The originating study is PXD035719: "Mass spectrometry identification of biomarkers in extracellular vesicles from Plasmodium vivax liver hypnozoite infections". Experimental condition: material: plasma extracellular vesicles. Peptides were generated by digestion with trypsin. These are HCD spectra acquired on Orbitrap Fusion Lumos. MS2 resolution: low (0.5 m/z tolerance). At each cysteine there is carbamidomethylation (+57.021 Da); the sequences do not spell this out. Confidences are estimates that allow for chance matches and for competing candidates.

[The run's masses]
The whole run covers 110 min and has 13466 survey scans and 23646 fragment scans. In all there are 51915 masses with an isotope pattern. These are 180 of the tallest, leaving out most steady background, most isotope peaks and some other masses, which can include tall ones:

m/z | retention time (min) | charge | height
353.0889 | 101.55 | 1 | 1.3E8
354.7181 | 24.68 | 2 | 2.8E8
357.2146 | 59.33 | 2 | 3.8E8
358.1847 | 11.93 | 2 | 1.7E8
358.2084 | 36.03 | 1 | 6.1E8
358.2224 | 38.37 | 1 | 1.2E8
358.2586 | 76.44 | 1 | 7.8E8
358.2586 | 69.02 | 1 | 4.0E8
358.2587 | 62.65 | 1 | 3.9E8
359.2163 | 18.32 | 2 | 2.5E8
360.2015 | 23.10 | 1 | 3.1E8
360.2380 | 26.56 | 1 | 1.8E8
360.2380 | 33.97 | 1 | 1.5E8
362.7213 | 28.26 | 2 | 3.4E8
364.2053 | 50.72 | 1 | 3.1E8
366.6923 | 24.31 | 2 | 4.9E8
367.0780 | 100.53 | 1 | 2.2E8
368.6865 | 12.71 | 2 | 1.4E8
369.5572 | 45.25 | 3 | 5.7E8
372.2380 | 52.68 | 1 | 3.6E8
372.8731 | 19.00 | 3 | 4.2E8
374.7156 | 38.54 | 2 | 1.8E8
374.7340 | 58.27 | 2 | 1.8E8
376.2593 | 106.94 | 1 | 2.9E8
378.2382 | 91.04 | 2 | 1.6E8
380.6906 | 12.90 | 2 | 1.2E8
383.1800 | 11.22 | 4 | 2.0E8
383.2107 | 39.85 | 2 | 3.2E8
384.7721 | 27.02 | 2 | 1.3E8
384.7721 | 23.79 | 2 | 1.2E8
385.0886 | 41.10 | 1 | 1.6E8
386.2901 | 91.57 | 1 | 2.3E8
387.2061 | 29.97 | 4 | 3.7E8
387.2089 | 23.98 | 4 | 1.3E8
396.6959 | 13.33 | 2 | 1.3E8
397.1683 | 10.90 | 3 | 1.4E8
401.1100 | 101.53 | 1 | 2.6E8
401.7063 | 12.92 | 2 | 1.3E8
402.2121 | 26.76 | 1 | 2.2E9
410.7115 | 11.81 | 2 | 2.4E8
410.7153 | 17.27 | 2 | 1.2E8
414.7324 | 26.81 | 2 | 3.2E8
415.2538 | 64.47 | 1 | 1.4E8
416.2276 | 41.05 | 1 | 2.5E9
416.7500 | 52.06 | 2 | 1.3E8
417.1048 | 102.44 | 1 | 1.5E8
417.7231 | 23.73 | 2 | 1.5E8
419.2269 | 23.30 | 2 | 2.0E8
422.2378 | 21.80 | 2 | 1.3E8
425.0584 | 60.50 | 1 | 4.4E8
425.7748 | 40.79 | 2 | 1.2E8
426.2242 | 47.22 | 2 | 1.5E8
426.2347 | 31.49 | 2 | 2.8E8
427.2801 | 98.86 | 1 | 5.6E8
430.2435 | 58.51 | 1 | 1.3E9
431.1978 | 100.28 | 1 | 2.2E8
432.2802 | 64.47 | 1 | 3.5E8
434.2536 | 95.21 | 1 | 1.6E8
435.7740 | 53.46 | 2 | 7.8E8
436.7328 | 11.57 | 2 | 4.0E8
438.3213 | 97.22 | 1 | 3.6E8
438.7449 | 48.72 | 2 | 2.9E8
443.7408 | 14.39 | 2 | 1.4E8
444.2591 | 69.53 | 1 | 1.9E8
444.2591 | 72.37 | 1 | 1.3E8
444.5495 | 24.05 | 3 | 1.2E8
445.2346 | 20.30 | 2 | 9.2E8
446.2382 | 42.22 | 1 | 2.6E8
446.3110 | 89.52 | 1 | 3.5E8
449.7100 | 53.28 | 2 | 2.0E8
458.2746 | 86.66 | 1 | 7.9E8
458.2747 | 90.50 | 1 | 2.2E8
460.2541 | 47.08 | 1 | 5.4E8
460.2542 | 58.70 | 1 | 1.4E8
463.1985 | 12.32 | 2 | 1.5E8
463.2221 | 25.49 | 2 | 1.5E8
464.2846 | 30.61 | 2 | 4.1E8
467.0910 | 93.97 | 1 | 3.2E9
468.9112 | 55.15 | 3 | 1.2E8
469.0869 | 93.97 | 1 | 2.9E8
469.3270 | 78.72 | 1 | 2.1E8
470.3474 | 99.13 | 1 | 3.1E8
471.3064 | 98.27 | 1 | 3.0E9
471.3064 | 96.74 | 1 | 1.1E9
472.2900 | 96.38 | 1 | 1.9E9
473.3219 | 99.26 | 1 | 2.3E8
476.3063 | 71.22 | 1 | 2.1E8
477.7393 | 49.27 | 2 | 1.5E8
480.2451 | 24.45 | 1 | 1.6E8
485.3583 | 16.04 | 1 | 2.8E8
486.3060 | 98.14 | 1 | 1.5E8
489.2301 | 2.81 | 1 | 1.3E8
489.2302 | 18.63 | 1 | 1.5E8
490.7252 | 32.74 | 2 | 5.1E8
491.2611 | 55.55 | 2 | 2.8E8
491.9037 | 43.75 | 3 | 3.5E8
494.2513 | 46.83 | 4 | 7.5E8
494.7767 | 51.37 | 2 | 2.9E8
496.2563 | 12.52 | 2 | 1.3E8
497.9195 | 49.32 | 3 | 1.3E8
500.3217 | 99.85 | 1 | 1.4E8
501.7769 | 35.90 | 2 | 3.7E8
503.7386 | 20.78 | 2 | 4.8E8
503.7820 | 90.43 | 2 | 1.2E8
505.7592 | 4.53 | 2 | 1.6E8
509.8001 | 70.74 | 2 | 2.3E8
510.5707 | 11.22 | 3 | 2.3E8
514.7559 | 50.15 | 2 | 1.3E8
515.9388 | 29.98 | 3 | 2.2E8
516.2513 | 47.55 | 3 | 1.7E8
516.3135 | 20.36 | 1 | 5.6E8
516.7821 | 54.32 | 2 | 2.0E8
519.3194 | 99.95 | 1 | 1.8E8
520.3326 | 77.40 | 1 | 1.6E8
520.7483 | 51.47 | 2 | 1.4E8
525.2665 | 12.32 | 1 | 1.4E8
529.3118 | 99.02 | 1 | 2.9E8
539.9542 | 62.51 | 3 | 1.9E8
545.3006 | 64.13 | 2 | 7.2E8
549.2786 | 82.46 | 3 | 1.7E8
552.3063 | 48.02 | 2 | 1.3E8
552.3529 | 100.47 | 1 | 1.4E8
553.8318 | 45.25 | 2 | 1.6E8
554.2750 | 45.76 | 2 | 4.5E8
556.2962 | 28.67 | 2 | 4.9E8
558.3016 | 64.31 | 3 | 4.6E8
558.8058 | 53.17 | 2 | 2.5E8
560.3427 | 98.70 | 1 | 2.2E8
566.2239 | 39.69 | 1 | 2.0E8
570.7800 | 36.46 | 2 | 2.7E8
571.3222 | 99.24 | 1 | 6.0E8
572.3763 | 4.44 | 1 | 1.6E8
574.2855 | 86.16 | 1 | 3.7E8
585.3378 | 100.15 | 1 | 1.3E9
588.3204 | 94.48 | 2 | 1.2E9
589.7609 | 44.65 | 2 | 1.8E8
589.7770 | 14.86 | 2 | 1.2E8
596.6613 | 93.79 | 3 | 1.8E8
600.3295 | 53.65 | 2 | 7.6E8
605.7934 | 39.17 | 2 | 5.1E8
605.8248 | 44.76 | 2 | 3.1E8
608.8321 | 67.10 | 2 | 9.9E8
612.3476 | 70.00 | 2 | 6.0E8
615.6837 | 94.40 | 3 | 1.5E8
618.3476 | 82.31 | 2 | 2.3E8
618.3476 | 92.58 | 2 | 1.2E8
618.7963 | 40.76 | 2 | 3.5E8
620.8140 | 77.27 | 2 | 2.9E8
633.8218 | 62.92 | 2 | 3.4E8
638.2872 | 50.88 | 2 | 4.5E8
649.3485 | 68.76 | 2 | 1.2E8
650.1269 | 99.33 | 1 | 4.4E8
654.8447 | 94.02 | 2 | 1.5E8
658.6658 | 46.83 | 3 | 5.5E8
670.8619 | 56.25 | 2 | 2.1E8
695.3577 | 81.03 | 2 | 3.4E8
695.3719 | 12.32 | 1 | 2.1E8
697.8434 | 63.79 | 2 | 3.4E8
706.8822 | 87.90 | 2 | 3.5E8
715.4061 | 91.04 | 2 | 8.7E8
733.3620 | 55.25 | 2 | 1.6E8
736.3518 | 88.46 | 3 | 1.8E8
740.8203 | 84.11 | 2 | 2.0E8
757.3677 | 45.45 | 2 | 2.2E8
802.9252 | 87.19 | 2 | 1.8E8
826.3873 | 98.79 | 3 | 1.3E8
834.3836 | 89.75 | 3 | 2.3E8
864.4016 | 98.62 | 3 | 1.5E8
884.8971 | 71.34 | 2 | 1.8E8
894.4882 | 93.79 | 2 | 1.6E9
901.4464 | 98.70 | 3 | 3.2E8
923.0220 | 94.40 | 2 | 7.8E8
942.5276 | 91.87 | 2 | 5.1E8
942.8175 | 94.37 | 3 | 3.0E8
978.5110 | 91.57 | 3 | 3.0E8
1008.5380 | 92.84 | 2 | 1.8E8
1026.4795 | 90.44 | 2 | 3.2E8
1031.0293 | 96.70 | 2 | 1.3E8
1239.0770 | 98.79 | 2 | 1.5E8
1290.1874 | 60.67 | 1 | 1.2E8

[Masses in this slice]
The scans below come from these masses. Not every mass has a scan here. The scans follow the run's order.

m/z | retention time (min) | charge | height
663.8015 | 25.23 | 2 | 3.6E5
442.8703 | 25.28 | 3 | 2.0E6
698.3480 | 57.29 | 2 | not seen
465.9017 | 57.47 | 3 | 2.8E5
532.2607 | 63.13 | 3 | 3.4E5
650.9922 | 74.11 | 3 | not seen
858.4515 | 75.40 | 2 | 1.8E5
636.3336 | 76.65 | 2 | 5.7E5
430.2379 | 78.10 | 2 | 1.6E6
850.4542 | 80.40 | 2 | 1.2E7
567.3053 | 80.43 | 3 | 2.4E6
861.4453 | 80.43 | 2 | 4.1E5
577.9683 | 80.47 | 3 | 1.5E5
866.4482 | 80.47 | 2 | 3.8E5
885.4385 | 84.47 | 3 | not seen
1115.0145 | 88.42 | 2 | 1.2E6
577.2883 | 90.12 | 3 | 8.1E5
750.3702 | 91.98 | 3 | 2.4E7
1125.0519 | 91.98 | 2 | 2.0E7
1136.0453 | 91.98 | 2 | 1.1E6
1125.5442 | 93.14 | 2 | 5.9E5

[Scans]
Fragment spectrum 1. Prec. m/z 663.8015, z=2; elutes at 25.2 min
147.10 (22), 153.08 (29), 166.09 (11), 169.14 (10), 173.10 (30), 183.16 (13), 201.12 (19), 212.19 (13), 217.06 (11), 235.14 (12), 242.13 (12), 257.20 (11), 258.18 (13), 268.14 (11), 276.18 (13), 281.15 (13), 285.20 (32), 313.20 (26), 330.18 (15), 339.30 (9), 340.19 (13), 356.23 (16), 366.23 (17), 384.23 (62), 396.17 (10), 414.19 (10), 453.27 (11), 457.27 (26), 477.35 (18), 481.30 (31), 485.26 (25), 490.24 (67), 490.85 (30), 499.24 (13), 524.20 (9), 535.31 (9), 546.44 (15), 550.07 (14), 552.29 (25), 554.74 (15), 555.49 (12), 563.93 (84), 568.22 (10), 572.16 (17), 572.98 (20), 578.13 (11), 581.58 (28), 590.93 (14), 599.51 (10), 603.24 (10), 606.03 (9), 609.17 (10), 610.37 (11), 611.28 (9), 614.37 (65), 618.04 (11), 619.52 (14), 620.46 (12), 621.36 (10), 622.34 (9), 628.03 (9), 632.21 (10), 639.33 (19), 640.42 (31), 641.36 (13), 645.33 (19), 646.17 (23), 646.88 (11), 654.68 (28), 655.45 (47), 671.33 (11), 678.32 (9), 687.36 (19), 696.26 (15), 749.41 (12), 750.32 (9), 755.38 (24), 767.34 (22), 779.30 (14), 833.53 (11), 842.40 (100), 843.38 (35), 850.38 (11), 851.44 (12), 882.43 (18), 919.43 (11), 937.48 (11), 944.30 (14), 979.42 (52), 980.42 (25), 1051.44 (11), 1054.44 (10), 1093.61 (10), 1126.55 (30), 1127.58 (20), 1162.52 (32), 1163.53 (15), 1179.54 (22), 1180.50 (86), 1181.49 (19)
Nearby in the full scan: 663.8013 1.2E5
Assignment: VTFHSDYSNEK
Confidence: secure, 99%
Ion assignments:
y1 147.10
y2 276.18
y4 477.35
y5 640.42
y6 755.38
y7 842.40
y8 979.42
y8++ 490.24
y9 1126.55
y9++ 563.93
y10++ 614.37
b2 201.12
b4 485.26
b6 687.36
b7 850.38
b8 937.48
b9 1051.44
b10 1180.50
y2-H2O 258.18
b2-H2O 183.16
b3-H2O 330.18
b8-H2O 919.43
b10-H2O 1162.52
a2 173.10
a4 457.27
y5 13C 641.36
y7 13C 843.38
y8 13C 980.42
y9 13C 1127.58
b10 13C 1181.49

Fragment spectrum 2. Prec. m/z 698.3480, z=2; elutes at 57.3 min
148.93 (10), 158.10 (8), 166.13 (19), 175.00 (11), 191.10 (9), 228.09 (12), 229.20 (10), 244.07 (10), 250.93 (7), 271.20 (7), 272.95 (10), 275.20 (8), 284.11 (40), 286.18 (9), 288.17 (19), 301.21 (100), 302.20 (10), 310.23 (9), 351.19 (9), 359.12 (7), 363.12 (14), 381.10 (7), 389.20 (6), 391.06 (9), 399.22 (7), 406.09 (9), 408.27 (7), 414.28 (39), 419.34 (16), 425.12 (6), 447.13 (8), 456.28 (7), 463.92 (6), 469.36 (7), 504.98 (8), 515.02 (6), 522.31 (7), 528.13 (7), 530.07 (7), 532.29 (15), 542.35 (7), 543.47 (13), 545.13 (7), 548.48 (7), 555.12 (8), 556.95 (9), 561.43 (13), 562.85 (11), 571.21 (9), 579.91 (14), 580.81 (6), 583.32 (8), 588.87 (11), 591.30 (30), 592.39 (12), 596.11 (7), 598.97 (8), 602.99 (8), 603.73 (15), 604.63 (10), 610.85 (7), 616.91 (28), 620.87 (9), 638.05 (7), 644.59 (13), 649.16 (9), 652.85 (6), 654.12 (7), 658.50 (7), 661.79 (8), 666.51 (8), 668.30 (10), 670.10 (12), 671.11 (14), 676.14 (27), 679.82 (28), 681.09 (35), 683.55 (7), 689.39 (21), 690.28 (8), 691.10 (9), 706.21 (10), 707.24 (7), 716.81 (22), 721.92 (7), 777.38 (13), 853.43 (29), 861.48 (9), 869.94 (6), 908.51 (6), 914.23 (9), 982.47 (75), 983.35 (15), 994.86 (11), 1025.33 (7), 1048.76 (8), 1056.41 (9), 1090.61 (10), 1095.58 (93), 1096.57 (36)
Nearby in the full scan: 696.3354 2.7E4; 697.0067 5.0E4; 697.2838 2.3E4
Assignment: YHLEYVSSELR
Confidence: secure, 99%
Ion assignments:
y1 175.00
y2 288.17
y5 591.30
y7 853.43
y8 982.47
y9 1095.58
y9++ 548.48
y10++ 616.91
b2 301.21
b3 414.28
y1-NH3 158.10
y2-NH3 271.20
y3-H2O 399.22
a6 777.38
p-H2O++ 689.39
y5 13C 592.39
y8 13C 983.35
y9 13C 1096.57

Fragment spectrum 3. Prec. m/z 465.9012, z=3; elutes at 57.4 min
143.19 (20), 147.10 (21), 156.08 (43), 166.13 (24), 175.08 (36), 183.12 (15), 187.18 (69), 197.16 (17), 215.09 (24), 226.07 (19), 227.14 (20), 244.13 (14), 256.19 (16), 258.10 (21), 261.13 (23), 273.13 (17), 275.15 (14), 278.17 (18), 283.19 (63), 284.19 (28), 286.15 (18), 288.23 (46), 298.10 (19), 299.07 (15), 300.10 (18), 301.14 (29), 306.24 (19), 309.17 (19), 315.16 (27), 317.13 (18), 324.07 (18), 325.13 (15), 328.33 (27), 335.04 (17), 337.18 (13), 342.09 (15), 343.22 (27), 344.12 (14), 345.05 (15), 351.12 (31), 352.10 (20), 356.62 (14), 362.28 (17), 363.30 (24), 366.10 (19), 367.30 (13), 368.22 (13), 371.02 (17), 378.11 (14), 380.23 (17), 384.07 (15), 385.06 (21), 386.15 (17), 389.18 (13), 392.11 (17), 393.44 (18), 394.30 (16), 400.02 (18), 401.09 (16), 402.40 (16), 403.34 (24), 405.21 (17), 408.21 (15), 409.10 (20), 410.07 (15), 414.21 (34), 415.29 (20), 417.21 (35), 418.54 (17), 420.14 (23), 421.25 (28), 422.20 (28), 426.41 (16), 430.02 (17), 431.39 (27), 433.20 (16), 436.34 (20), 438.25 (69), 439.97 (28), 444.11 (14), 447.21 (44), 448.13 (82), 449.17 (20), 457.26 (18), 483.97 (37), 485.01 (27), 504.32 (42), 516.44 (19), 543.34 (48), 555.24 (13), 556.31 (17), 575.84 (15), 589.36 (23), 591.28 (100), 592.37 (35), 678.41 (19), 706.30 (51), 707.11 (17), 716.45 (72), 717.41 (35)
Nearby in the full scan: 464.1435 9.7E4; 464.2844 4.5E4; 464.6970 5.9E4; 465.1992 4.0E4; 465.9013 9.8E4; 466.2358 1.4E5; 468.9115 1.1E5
Same neutral mass as scan 2, in a different charge state and at about the same time. The peaks in common include that scan's b2, b3, y1, y2 and y5.
Assignment: YHLEYVSSELR
Confidence: secure, 99%
Ion assignments:
y1 175.08
y2 288.23
y3 417.21
y4 504.32
y5 591.28
b2 301.14
b3 414.21
b4 543.34
b5 706.30
b6++ 403.34
b7++ 447.21
a2 273.13
y5 13C 592.37
b5 13C 707.11

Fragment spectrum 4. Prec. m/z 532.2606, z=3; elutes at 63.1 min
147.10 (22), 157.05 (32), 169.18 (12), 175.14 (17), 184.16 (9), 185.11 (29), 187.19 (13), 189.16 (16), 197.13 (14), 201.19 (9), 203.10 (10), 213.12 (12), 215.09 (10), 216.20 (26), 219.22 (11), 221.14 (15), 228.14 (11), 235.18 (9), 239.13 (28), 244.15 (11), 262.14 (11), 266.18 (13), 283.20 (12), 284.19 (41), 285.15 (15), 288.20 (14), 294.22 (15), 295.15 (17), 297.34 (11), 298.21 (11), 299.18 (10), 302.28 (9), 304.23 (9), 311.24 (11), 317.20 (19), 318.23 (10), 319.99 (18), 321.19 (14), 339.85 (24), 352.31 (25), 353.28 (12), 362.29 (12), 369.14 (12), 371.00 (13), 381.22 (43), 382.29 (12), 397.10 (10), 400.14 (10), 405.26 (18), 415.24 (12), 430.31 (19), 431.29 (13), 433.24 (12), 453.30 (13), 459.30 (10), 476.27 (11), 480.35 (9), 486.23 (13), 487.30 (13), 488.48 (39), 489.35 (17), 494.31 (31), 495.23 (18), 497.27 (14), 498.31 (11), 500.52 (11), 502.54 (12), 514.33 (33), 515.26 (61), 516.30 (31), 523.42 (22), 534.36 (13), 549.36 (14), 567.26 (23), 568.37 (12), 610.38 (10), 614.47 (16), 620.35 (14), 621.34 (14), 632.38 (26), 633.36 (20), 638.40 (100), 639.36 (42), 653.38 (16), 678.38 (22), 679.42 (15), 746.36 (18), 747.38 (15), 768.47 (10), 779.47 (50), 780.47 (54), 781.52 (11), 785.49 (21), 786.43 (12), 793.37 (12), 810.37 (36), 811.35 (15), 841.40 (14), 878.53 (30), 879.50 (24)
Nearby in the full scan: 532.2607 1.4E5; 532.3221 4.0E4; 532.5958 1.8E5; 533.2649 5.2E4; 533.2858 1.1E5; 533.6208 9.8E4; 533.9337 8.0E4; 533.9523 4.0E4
Assignment: THITNAFNW[+15.9949]LSM[+15.9949]K
Confidence: favoured, 75%
Ion assignments:
y1 147.10
y2 294.22
y3 381.22
y4 494.31
y6 810.37
b2 239.13
b3 352.31
b4 453.30
b5 567.26
b5++ 284.19
b6 638.40
b7 785.49
y4-H2O 476.27
y5-H2O 678.38
b2-H2O 221.14
y3 13C 382.29
b6 13C 639.36
b7 13C 786.43
y6 13C 811.35

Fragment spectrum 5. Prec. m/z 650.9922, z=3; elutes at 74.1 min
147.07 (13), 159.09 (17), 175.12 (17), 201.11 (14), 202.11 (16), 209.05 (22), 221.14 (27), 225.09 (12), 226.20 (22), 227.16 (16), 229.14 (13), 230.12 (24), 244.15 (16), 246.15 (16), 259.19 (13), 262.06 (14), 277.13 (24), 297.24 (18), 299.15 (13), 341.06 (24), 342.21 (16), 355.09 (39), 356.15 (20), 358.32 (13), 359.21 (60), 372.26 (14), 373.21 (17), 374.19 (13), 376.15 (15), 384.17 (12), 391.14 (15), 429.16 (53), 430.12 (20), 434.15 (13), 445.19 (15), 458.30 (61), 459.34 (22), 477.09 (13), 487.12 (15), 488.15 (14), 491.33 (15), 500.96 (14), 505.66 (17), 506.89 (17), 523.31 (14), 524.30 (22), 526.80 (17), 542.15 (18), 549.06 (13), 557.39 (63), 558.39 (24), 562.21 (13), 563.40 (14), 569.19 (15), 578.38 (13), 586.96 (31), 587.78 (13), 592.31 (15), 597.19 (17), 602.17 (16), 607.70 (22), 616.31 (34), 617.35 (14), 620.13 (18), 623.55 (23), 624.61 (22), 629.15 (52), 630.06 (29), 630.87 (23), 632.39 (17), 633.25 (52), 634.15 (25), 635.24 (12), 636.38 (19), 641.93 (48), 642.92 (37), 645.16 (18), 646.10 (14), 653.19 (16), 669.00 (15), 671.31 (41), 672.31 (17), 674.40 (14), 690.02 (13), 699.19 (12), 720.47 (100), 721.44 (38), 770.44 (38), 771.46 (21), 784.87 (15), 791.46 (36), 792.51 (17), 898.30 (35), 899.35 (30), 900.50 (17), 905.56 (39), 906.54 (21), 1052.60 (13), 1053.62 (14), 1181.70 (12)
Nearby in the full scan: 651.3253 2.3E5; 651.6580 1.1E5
Assignment: PQASSAEVEM[+15.9949]NAYVVLAR
Confidence: secure, 99%
Ion assignments:
y1 175.12
y2 246.15
y3 359.21
y4 458.30
y5 557.39
y6 720.47
y7 791.46
y8 905.56
y9 1052.60
y9++ 526.80
y10 1181.70
y14++ 784.87
b2 226.20
b3 297.24
b4 384.17
b7 671.31
b8 770.44
b12++ 616.31
y2-NH3 229.14
p-H2O+++ 645.16
y4 13C 459.34
y5 13C 558.39
b7 13C 672.31
y6 13C 721.44
b8 13C 771.46
y7 13C 792.51
y8 13C 906.54

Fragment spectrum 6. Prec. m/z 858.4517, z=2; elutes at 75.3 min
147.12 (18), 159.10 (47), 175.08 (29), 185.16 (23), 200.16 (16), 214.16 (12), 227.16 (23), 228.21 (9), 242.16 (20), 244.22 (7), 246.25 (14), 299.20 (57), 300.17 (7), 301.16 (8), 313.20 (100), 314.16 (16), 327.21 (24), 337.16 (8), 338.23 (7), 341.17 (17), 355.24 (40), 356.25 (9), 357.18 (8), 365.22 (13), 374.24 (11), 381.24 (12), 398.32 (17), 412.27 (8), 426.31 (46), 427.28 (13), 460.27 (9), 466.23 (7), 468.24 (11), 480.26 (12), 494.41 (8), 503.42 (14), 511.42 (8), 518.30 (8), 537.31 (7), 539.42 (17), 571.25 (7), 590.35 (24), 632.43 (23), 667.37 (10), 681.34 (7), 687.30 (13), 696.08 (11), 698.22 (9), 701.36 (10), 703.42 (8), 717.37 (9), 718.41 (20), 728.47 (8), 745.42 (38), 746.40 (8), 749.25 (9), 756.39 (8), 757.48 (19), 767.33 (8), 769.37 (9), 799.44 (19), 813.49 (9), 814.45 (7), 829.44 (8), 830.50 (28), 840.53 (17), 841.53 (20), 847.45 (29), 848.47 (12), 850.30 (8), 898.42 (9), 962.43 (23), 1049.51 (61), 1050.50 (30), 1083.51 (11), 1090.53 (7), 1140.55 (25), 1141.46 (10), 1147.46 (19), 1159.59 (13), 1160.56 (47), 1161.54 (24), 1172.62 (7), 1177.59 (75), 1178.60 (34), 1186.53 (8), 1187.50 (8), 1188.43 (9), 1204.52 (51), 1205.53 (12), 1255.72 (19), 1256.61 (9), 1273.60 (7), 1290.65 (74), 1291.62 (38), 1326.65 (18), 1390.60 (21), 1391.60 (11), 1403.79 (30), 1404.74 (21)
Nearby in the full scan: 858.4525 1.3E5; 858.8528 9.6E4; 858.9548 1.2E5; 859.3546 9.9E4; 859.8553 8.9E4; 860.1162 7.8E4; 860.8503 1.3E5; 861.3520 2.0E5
Assignment: IAQLLQW[+15.9949]EQSEQVK
Confidence: probable, 90%
Ion assignments:
y1 147.12
y2 246.25
y3 374.24
y4 503.42
y5 590.35
y6 718.41
y7 847.45
y8 1049.51
y9 1177.59
y10 1290.65
y11 1403.79
b2 185.16
b3 313.20
b4 426.31
b5 539.42
b6 667.37
y6-NH3 701.36
y7-H2O 829.44
y9-H2O 1159.59
y9-NH3 1160.56
y10-NH3 1273.60
a4 398.32
a5 511.42
a7 841.53
b4 13C 427.28
y7 13C 848.47
y8 13C 1050.50
y9-NH3 13C 1161.54
y9 13C 1178.60
y10 13C 1291.62
y11 13C 1404.74

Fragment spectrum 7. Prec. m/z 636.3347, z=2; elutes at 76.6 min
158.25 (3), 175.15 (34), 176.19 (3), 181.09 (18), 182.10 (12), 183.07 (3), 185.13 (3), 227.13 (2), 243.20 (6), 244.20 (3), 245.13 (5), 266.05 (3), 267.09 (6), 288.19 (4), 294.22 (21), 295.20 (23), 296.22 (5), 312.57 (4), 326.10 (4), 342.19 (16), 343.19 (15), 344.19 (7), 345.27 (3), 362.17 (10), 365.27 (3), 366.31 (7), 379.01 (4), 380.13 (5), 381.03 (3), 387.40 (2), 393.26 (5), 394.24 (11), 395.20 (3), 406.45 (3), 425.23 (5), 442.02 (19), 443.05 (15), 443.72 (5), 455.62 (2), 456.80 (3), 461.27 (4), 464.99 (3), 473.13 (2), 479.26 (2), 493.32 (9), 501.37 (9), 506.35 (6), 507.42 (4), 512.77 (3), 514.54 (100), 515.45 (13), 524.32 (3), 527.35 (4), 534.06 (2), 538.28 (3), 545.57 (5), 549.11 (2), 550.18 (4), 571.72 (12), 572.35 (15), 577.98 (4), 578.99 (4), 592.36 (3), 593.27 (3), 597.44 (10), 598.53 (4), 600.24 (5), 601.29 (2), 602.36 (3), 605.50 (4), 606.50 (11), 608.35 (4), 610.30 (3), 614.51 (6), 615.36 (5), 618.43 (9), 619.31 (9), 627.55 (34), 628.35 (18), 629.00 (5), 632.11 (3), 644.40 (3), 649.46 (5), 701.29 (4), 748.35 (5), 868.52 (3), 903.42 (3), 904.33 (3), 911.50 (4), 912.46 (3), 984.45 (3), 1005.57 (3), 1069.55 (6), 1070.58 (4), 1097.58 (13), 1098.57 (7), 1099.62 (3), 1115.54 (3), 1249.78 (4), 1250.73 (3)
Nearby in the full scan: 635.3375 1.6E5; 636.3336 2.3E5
Assignment: unassigned

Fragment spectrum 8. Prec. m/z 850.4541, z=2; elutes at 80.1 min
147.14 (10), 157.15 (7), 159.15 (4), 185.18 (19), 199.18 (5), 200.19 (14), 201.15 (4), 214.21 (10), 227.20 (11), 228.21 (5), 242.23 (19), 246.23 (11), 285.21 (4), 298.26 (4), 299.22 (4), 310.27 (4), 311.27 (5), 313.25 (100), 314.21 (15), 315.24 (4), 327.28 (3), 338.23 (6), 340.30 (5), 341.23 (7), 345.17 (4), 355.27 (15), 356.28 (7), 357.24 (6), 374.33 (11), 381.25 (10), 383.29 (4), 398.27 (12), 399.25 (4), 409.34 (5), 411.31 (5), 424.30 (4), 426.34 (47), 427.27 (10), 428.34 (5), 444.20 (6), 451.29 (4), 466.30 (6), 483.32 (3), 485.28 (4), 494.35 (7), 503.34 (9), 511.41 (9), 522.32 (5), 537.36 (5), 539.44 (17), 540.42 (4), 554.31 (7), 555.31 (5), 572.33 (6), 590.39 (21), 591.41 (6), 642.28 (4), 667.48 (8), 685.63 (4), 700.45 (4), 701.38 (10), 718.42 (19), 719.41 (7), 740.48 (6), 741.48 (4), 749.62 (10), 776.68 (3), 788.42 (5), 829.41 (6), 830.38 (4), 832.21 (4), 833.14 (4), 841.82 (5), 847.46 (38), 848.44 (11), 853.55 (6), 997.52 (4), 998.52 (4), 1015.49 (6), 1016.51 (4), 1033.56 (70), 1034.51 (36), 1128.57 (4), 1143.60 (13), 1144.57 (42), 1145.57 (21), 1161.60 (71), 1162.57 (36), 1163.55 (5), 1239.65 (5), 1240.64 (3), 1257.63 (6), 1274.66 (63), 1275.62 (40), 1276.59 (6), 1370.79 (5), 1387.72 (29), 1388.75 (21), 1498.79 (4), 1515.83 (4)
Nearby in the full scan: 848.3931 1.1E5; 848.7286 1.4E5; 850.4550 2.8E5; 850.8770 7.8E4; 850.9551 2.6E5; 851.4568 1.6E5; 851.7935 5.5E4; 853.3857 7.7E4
Compared with scan 6, the neutral mass is about 16.00 Da lighter. Recurring here: that scan's b6, y1, y2, y3, y4, y5, y6 and y7. Moved by the same mass: that scan's y8 to 1033.56, y9 to 1161.60, y10 to 1274.66, y11 to 1387.72.
Assignment: IAQLLQWEQSEQVK
Confidence: secure, 99%
Ion assignments:
y1 147.14
y2 246.23
y3 374.33
y4 503.34
y5 590.39
y6 718.42
y7 847.46
y7++ 424.30
y8 1033.56
y9 1161.60
y10 1274.66
y11 1387.72
y12 1515.83
b2 185.18
b3 313.25
b4 426.34
b5 539.44
b6 667.48
b7 853.55
y4-H2O 485.28
y6-H2O 700.45
y6-NH3 701.38
y7-H2O 829.41
y8-H2O 1015.49
y9-H2O 1143.60
y9-NH3 1144.57
y10-NH3 1257.63
y11-NH3 1370.79
y12-NH3 1498.79
y12-H2O++ 749.62
b4-NH3 409.34
b5-NH3 522.32
a2 157.15
a3 285.21
a4 398.27
a5 511.41
immonium W 159.15
b4 13C 427.27
b5 13C 540.42
y5 13C 591.41
y6 13C 719.41
y7 13C 848.44
y8 13C 1034.51
y9-NH3 13C 1145.57
y9 13C 1162.57
y10 13C 1275.62
y11 13C 1388.75

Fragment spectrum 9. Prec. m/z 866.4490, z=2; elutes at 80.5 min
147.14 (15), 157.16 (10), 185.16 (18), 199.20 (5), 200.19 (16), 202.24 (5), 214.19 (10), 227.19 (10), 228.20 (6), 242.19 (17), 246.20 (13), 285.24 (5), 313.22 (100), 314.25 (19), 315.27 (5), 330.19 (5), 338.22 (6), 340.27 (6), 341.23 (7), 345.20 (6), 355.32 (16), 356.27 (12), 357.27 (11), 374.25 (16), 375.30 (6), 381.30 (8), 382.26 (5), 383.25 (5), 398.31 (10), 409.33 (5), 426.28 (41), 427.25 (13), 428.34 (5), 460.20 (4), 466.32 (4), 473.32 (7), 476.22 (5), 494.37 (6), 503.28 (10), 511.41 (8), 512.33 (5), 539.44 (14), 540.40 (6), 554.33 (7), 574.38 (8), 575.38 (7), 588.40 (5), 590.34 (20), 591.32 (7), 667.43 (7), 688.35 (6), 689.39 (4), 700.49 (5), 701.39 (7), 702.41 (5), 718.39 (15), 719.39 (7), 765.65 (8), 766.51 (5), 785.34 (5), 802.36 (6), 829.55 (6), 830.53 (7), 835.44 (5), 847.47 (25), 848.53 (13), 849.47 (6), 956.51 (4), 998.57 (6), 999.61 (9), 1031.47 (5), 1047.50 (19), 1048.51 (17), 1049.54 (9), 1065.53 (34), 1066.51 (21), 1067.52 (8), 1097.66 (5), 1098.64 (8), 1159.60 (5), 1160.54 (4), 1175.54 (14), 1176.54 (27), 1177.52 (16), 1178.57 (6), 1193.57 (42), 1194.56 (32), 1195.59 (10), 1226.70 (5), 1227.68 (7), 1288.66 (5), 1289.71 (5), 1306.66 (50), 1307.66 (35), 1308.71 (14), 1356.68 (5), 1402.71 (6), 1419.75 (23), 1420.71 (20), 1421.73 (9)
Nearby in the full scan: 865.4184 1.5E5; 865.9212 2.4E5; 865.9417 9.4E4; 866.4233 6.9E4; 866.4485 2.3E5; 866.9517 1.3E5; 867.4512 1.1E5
Compared with scan 8, the neutral mass is about 31.99 Da heavier. Recurring here: scan 8's b6, y1, y2, y3, y4, y5, y6 and y7. Shifted by that mass: scan 8's y8 to 1065.53, y9 to 1193.57, y10 to 1306.66, y11 to 1419.75.
Assignment: IAQLLQW[+31.9898]EQSEQVK
Confidence: probable, 90%
Ion assignments:
y1 147.14
y2 246.20
y3 374.25
y4 503.28
y5 590.34
y6 718.39
y7 847.47
y8 1065.53
y9 1193.57
y10 1306.66
y11 1419.75
b2 185.16
b3 313.22
b4 426.28
b5 539.44
b6 667.43
y8-H2O 1047.50
y9-H2O 1175.54
y9-NH3 1176.54
y10-H2O 1288.66
y10-NH3 1289.71
y11-NH3 1402.71
b4-NH3 409.33
a2 157.16
a3 285.24
a4 398.31
a5 511.41
y3 13C 375.30
b4 13C 427.25
b5 13C 540.40
y5 13C 591.32
y6 13C 719.39
y7 13C 848.53
y8 13C 1066.51
y9-NH3 13C 1177.52
y9 13C 1194.56
y10 13C 1307.66
y11 13C 1420.71

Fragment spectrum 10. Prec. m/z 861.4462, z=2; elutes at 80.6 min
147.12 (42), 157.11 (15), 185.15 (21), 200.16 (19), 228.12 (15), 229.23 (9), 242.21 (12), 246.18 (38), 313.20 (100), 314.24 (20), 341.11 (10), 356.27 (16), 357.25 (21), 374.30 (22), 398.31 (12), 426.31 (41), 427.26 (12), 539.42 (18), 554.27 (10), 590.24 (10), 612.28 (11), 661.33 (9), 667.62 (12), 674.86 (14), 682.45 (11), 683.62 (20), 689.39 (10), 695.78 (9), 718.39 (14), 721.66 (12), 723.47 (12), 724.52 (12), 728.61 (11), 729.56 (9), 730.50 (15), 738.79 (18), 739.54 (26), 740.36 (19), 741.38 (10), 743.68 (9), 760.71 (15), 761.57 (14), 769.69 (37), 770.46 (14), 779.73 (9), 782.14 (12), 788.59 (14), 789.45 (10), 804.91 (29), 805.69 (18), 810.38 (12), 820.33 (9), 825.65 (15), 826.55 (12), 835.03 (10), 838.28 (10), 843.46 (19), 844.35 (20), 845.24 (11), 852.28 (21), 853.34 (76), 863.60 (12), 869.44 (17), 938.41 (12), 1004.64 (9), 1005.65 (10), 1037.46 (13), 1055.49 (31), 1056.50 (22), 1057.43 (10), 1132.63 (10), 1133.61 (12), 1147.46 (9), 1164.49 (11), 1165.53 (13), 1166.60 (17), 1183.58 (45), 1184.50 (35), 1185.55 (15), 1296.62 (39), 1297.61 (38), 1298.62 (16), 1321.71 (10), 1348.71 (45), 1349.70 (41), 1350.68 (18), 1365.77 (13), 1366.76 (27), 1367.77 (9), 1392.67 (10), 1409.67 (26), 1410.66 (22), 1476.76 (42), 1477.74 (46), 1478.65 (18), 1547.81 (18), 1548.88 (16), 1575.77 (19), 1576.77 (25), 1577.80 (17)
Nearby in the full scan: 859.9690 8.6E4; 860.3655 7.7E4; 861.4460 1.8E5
Against scan 8, the neutral mass is about 21.98 Da heavier. Recurring here: that scan's b3, b4, b5, y1, y2, y3, y5 and y6. Moved by the same mass: that scan's y7 to 869.44, y8 to 1055.49, y9 to 1183.58, y10 to 1296.62, y11 to 1409.67.
Assignment: IAQLLQWEQSEQVK with a sodium ion in place of a proton (+21.982 Da) (unlocalised)
Confidence: probable, 90%
Ion assignments:
y1 147.12
y2 246.18
y3 374.30
y5 590.24
y6 718.39
y7 869.44
y8 1055.49
y9 1183.58
y10 1296.62
y11 1409.67
y12++ 769.69
y13++ 804.91
b2 185.15
b3 313.20
b4 426.31
b5 539.42
b8 1004.64
b9 1132.63
b11 1348.71
b12 1476.76
b13 1575.77
y3-H2O 356.27
y3-NH3 357.25
y8-H2O 1037.46
y9-H2O 1165.53
y11-NH3 1392.67
a2 157.11
a4 398.31
a13 1547.81
b4 13C 427.26
y8 13C 1056.50
y9 13C 1184.50
y10 13C 1297.61
b11 13C 1349.70
y11 13C 1410.66
b12 13C 1477.74

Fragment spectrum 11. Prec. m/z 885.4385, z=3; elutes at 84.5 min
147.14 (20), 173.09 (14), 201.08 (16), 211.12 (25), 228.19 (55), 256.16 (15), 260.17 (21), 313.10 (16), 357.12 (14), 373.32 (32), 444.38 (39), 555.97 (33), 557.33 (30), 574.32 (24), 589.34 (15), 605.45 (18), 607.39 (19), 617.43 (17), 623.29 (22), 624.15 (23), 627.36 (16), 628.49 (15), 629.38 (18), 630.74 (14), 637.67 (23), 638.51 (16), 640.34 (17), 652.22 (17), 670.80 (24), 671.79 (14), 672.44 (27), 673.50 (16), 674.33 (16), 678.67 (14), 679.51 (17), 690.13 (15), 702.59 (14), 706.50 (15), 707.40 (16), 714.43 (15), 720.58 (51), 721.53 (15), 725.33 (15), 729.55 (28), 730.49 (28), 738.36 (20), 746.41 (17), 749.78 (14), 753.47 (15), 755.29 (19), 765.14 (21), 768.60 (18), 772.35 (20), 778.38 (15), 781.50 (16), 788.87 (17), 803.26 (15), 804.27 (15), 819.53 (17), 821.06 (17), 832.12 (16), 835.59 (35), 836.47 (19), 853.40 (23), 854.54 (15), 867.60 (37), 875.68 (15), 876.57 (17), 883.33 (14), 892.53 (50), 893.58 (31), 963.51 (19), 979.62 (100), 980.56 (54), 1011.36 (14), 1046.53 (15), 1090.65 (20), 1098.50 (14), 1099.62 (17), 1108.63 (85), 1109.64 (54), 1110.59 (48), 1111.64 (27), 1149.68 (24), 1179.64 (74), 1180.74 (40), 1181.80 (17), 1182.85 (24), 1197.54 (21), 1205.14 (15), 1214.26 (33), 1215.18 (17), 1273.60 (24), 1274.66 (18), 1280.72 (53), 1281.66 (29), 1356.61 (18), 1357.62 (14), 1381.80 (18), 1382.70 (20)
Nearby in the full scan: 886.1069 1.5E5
Assignment: VQEM[+15.9949]IIHDQYTTAESGYDIALLK
Confidence: secure, 99%
Ion assignments:
y1 147.14
y2 260.17
y3 373.32
y4 444.38
y5 557.33
y6 672.44
y7 835.59
y8 892.53
y9 979.62
y10 1108.63
y11 1179.64
y12 1280.72
y13 1381.80
y20++ 1149.68
y21++ 1214.26
b2 228.19
b5 617.43
b7 867.60
b9++ 555.97
b10 1273.60
b12++ 738.36
y10-H2O 1090.65
b2-NH3 211.12
b12-H2O++ 729.55
a5 589.34
y7 13C 836.47
y8 13C 893.58
y9 13C 980.56
y10 13C 1109.64
y11 13C 1180.74
b10 13C 1274.66
y12 13C 1281.66

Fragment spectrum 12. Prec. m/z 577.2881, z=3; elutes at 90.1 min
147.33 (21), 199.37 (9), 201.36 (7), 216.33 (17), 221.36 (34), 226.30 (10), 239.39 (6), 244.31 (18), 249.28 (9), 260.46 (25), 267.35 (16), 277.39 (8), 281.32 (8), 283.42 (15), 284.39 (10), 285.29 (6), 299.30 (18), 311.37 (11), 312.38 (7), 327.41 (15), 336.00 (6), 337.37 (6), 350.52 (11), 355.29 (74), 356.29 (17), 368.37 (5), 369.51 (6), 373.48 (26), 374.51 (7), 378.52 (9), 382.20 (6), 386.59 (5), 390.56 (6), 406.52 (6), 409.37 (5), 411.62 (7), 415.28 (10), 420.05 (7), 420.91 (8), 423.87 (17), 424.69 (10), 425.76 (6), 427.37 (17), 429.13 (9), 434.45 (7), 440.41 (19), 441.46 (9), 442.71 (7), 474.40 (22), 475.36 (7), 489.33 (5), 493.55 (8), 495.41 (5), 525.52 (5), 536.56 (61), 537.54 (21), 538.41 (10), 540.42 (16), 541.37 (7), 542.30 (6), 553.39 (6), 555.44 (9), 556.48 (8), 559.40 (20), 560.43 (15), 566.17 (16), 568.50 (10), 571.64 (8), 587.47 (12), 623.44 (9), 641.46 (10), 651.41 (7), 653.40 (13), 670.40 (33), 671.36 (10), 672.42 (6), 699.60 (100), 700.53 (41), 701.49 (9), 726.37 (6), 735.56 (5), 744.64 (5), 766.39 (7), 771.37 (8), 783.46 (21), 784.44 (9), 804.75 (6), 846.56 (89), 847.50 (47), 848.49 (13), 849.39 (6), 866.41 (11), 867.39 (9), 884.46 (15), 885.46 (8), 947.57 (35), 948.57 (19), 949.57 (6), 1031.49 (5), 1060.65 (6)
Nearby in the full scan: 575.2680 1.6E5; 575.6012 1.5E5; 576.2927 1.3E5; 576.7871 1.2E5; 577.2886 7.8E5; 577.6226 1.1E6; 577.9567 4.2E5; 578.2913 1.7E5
Assignment: ESLPVSGEESQLTPEK
Confidence: favoured, 65%
Ion assignments:
y1 147.33
y3 373.48
y4 474.40
y5 587.47
y9 1060.65
y10++ 559.40
b4 427.37
b7 670.40
y3-H2O 355.29
b4-H2O 409.37
y3-H2O 13C 356.29
y3 13C 374.51
y4 13C 475.36
b7 13C 671.36

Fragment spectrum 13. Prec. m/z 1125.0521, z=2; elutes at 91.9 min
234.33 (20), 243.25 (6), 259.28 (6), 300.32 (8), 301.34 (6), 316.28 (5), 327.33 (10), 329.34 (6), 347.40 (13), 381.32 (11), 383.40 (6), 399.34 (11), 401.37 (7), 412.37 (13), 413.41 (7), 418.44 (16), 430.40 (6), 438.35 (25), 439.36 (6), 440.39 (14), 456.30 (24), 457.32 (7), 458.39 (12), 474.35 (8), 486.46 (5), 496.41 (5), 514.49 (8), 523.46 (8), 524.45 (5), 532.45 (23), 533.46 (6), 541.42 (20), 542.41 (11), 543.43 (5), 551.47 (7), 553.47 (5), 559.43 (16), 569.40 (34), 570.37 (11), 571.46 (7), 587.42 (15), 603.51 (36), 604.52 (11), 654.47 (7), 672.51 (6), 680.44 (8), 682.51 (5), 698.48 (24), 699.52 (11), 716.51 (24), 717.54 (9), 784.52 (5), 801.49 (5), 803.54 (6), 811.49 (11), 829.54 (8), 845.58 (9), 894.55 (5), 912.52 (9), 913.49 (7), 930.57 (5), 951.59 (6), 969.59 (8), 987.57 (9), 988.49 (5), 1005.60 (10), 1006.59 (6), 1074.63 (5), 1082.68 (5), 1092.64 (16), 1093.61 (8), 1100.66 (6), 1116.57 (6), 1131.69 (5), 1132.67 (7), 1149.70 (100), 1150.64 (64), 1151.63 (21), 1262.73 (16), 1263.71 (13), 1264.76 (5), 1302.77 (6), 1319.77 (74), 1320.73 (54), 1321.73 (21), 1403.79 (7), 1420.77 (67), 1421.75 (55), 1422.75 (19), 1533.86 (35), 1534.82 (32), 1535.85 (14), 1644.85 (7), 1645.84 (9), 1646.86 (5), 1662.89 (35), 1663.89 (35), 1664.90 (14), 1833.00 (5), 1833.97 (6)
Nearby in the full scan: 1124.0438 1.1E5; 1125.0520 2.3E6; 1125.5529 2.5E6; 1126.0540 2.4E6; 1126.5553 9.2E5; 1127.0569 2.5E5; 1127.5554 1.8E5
Assignment: EEGTGIELTGIGSCEIANALSK
Confidence: secure, 99%
Ion assignments:
y2 234.33
y3 347.40
y4 418.44
y5 532.45
y6 603.51
y8 845.58
y9 1005.60
y10 1092.64
y11 1149.70
y12 1262.73
y13 1319.77
y14 1420.77
y15 1533.86
y16 1662.89
y18 1833.00
b2 259.28
b3 316.28
b5 474.35
b6 587.42
b8 829.54
b9 930.57
b10 987.57
b11 1100.66
y3-H2O 329.34
y4-NH3 401.37
y5-H2O 514.49
y10-H2O 1074.63
y11-H2O 1131.69
y11-NH3 1132.67
y13-NH3 1302.77
y14-NH3 1403.79
y16-H2O 1644.85
y16-NH3 1645.84
b4-H2O 399.34
b5-H2O 456.30
b6-H2O 569.40
b8-H2O 811.49
b9-H2O 912.52
b10-H2O 969.59
b11-H2O 1082.68
a6 559.43
a8 801.49
b7-H2O or y7-H2O 698.48
y7 or b7 716.51
b5-H2O 13C 457.32
y5 13C 533.46
b6-H2O 13C 570.37
y6 13C 604.52
b9-H2O 13C 913.49
b10 13C 988.49
y9 13C 1006.59
y10 13C 1093.61
y11 13C 1150.64
y12 13C 1263.71
y13 13C 1320.73
y14 13C 1421.75
y15 13C 1534.82
y16 13C 1663.89
y18 13C 1833.97

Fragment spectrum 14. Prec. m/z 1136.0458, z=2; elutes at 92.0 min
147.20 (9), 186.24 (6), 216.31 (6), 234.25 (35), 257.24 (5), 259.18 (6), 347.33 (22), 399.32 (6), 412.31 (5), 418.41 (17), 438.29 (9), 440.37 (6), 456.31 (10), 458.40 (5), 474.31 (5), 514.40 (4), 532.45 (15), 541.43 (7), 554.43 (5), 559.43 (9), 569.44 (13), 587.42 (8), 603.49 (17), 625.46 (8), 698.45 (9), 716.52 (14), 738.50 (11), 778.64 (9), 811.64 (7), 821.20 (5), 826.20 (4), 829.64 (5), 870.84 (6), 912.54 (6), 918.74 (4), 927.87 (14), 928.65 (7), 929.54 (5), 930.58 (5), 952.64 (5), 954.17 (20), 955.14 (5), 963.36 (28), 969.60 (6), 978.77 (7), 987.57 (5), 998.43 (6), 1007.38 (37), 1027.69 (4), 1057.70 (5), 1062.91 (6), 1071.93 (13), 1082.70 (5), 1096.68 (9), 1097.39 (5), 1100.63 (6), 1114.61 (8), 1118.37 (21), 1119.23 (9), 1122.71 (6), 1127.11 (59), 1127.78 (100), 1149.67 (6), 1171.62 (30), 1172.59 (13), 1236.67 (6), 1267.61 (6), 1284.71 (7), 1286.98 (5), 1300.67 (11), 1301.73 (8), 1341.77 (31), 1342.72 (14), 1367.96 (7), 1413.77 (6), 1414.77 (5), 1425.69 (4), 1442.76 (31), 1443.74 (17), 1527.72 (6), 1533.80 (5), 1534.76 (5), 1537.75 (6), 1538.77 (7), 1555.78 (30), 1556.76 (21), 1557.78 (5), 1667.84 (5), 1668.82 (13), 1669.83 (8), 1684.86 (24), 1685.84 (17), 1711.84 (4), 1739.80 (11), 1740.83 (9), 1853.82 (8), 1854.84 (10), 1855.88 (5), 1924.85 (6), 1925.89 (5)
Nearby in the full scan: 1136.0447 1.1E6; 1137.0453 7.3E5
Assignment: no confident match

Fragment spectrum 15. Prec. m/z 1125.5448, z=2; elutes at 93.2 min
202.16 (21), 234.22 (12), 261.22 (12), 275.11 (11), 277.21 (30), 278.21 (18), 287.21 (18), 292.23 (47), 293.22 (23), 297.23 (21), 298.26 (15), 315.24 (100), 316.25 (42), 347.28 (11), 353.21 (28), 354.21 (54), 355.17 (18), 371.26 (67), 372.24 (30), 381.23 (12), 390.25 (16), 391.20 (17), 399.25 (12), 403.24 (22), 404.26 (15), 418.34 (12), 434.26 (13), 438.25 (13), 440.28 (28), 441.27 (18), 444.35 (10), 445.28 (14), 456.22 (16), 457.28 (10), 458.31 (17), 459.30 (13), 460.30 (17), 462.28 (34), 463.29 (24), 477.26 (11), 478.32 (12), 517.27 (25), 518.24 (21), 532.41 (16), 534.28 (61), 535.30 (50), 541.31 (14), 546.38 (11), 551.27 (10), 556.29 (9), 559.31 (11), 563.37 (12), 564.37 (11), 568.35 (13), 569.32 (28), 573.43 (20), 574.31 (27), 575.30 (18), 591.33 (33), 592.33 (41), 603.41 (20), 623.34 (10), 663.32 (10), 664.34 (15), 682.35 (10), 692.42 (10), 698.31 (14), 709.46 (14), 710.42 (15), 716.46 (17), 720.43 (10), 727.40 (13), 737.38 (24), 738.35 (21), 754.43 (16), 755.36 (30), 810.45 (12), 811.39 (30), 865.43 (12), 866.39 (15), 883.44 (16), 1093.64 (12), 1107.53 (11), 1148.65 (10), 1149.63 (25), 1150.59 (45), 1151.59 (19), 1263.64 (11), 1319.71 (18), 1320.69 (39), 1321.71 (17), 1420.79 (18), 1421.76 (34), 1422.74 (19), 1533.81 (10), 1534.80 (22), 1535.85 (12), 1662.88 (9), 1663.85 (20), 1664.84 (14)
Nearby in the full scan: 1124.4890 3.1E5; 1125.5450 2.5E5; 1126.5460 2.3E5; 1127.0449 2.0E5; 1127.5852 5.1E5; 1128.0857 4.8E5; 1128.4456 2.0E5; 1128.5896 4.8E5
Assignment: unknown

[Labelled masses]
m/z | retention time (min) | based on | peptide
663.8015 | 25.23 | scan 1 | VTFHSDYSNEK
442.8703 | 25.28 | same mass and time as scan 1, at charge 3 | VTFHSDYSNEK
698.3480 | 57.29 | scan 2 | YHLEYVSSELR
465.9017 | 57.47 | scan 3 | YHLEYVSSELR
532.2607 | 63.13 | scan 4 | THITNAFNW[+15.9949]LSM[+15.9949]K (uncertain)
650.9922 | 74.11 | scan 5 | PQASSAEVEM[+15.9949]NAYVVLAR
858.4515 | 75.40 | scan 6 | IAQLLQW[+15.9949]EQSEQVK
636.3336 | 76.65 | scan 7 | unknown
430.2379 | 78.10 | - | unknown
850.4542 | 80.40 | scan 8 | IAQLLQWEQSEQVK
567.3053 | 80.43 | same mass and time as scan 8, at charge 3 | IAQLLQWEQSEQVK
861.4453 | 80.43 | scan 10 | IAQLLQWEQSEQVK with a sodium ion in place of a proton (+21.982 Da) (unlocalised)
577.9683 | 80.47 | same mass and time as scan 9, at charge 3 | IAQLLQW[+31.9898]EQSEQVK
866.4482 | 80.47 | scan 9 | IAQLLQW[+31.9898]EQSEQVK
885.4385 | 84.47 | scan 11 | VQEM[+15.9949]IIHDQYTTAESGYDIALLK
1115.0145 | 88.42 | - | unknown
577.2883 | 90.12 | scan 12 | ESLPVSGEESQLTPEK (uncertain)
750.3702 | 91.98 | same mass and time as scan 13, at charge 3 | EEGTGIELTGIGSCEIANALSK
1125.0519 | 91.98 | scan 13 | EEGTGIELTGIGSCEIANALSK
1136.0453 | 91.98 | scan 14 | unknown
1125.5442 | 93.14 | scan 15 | unknown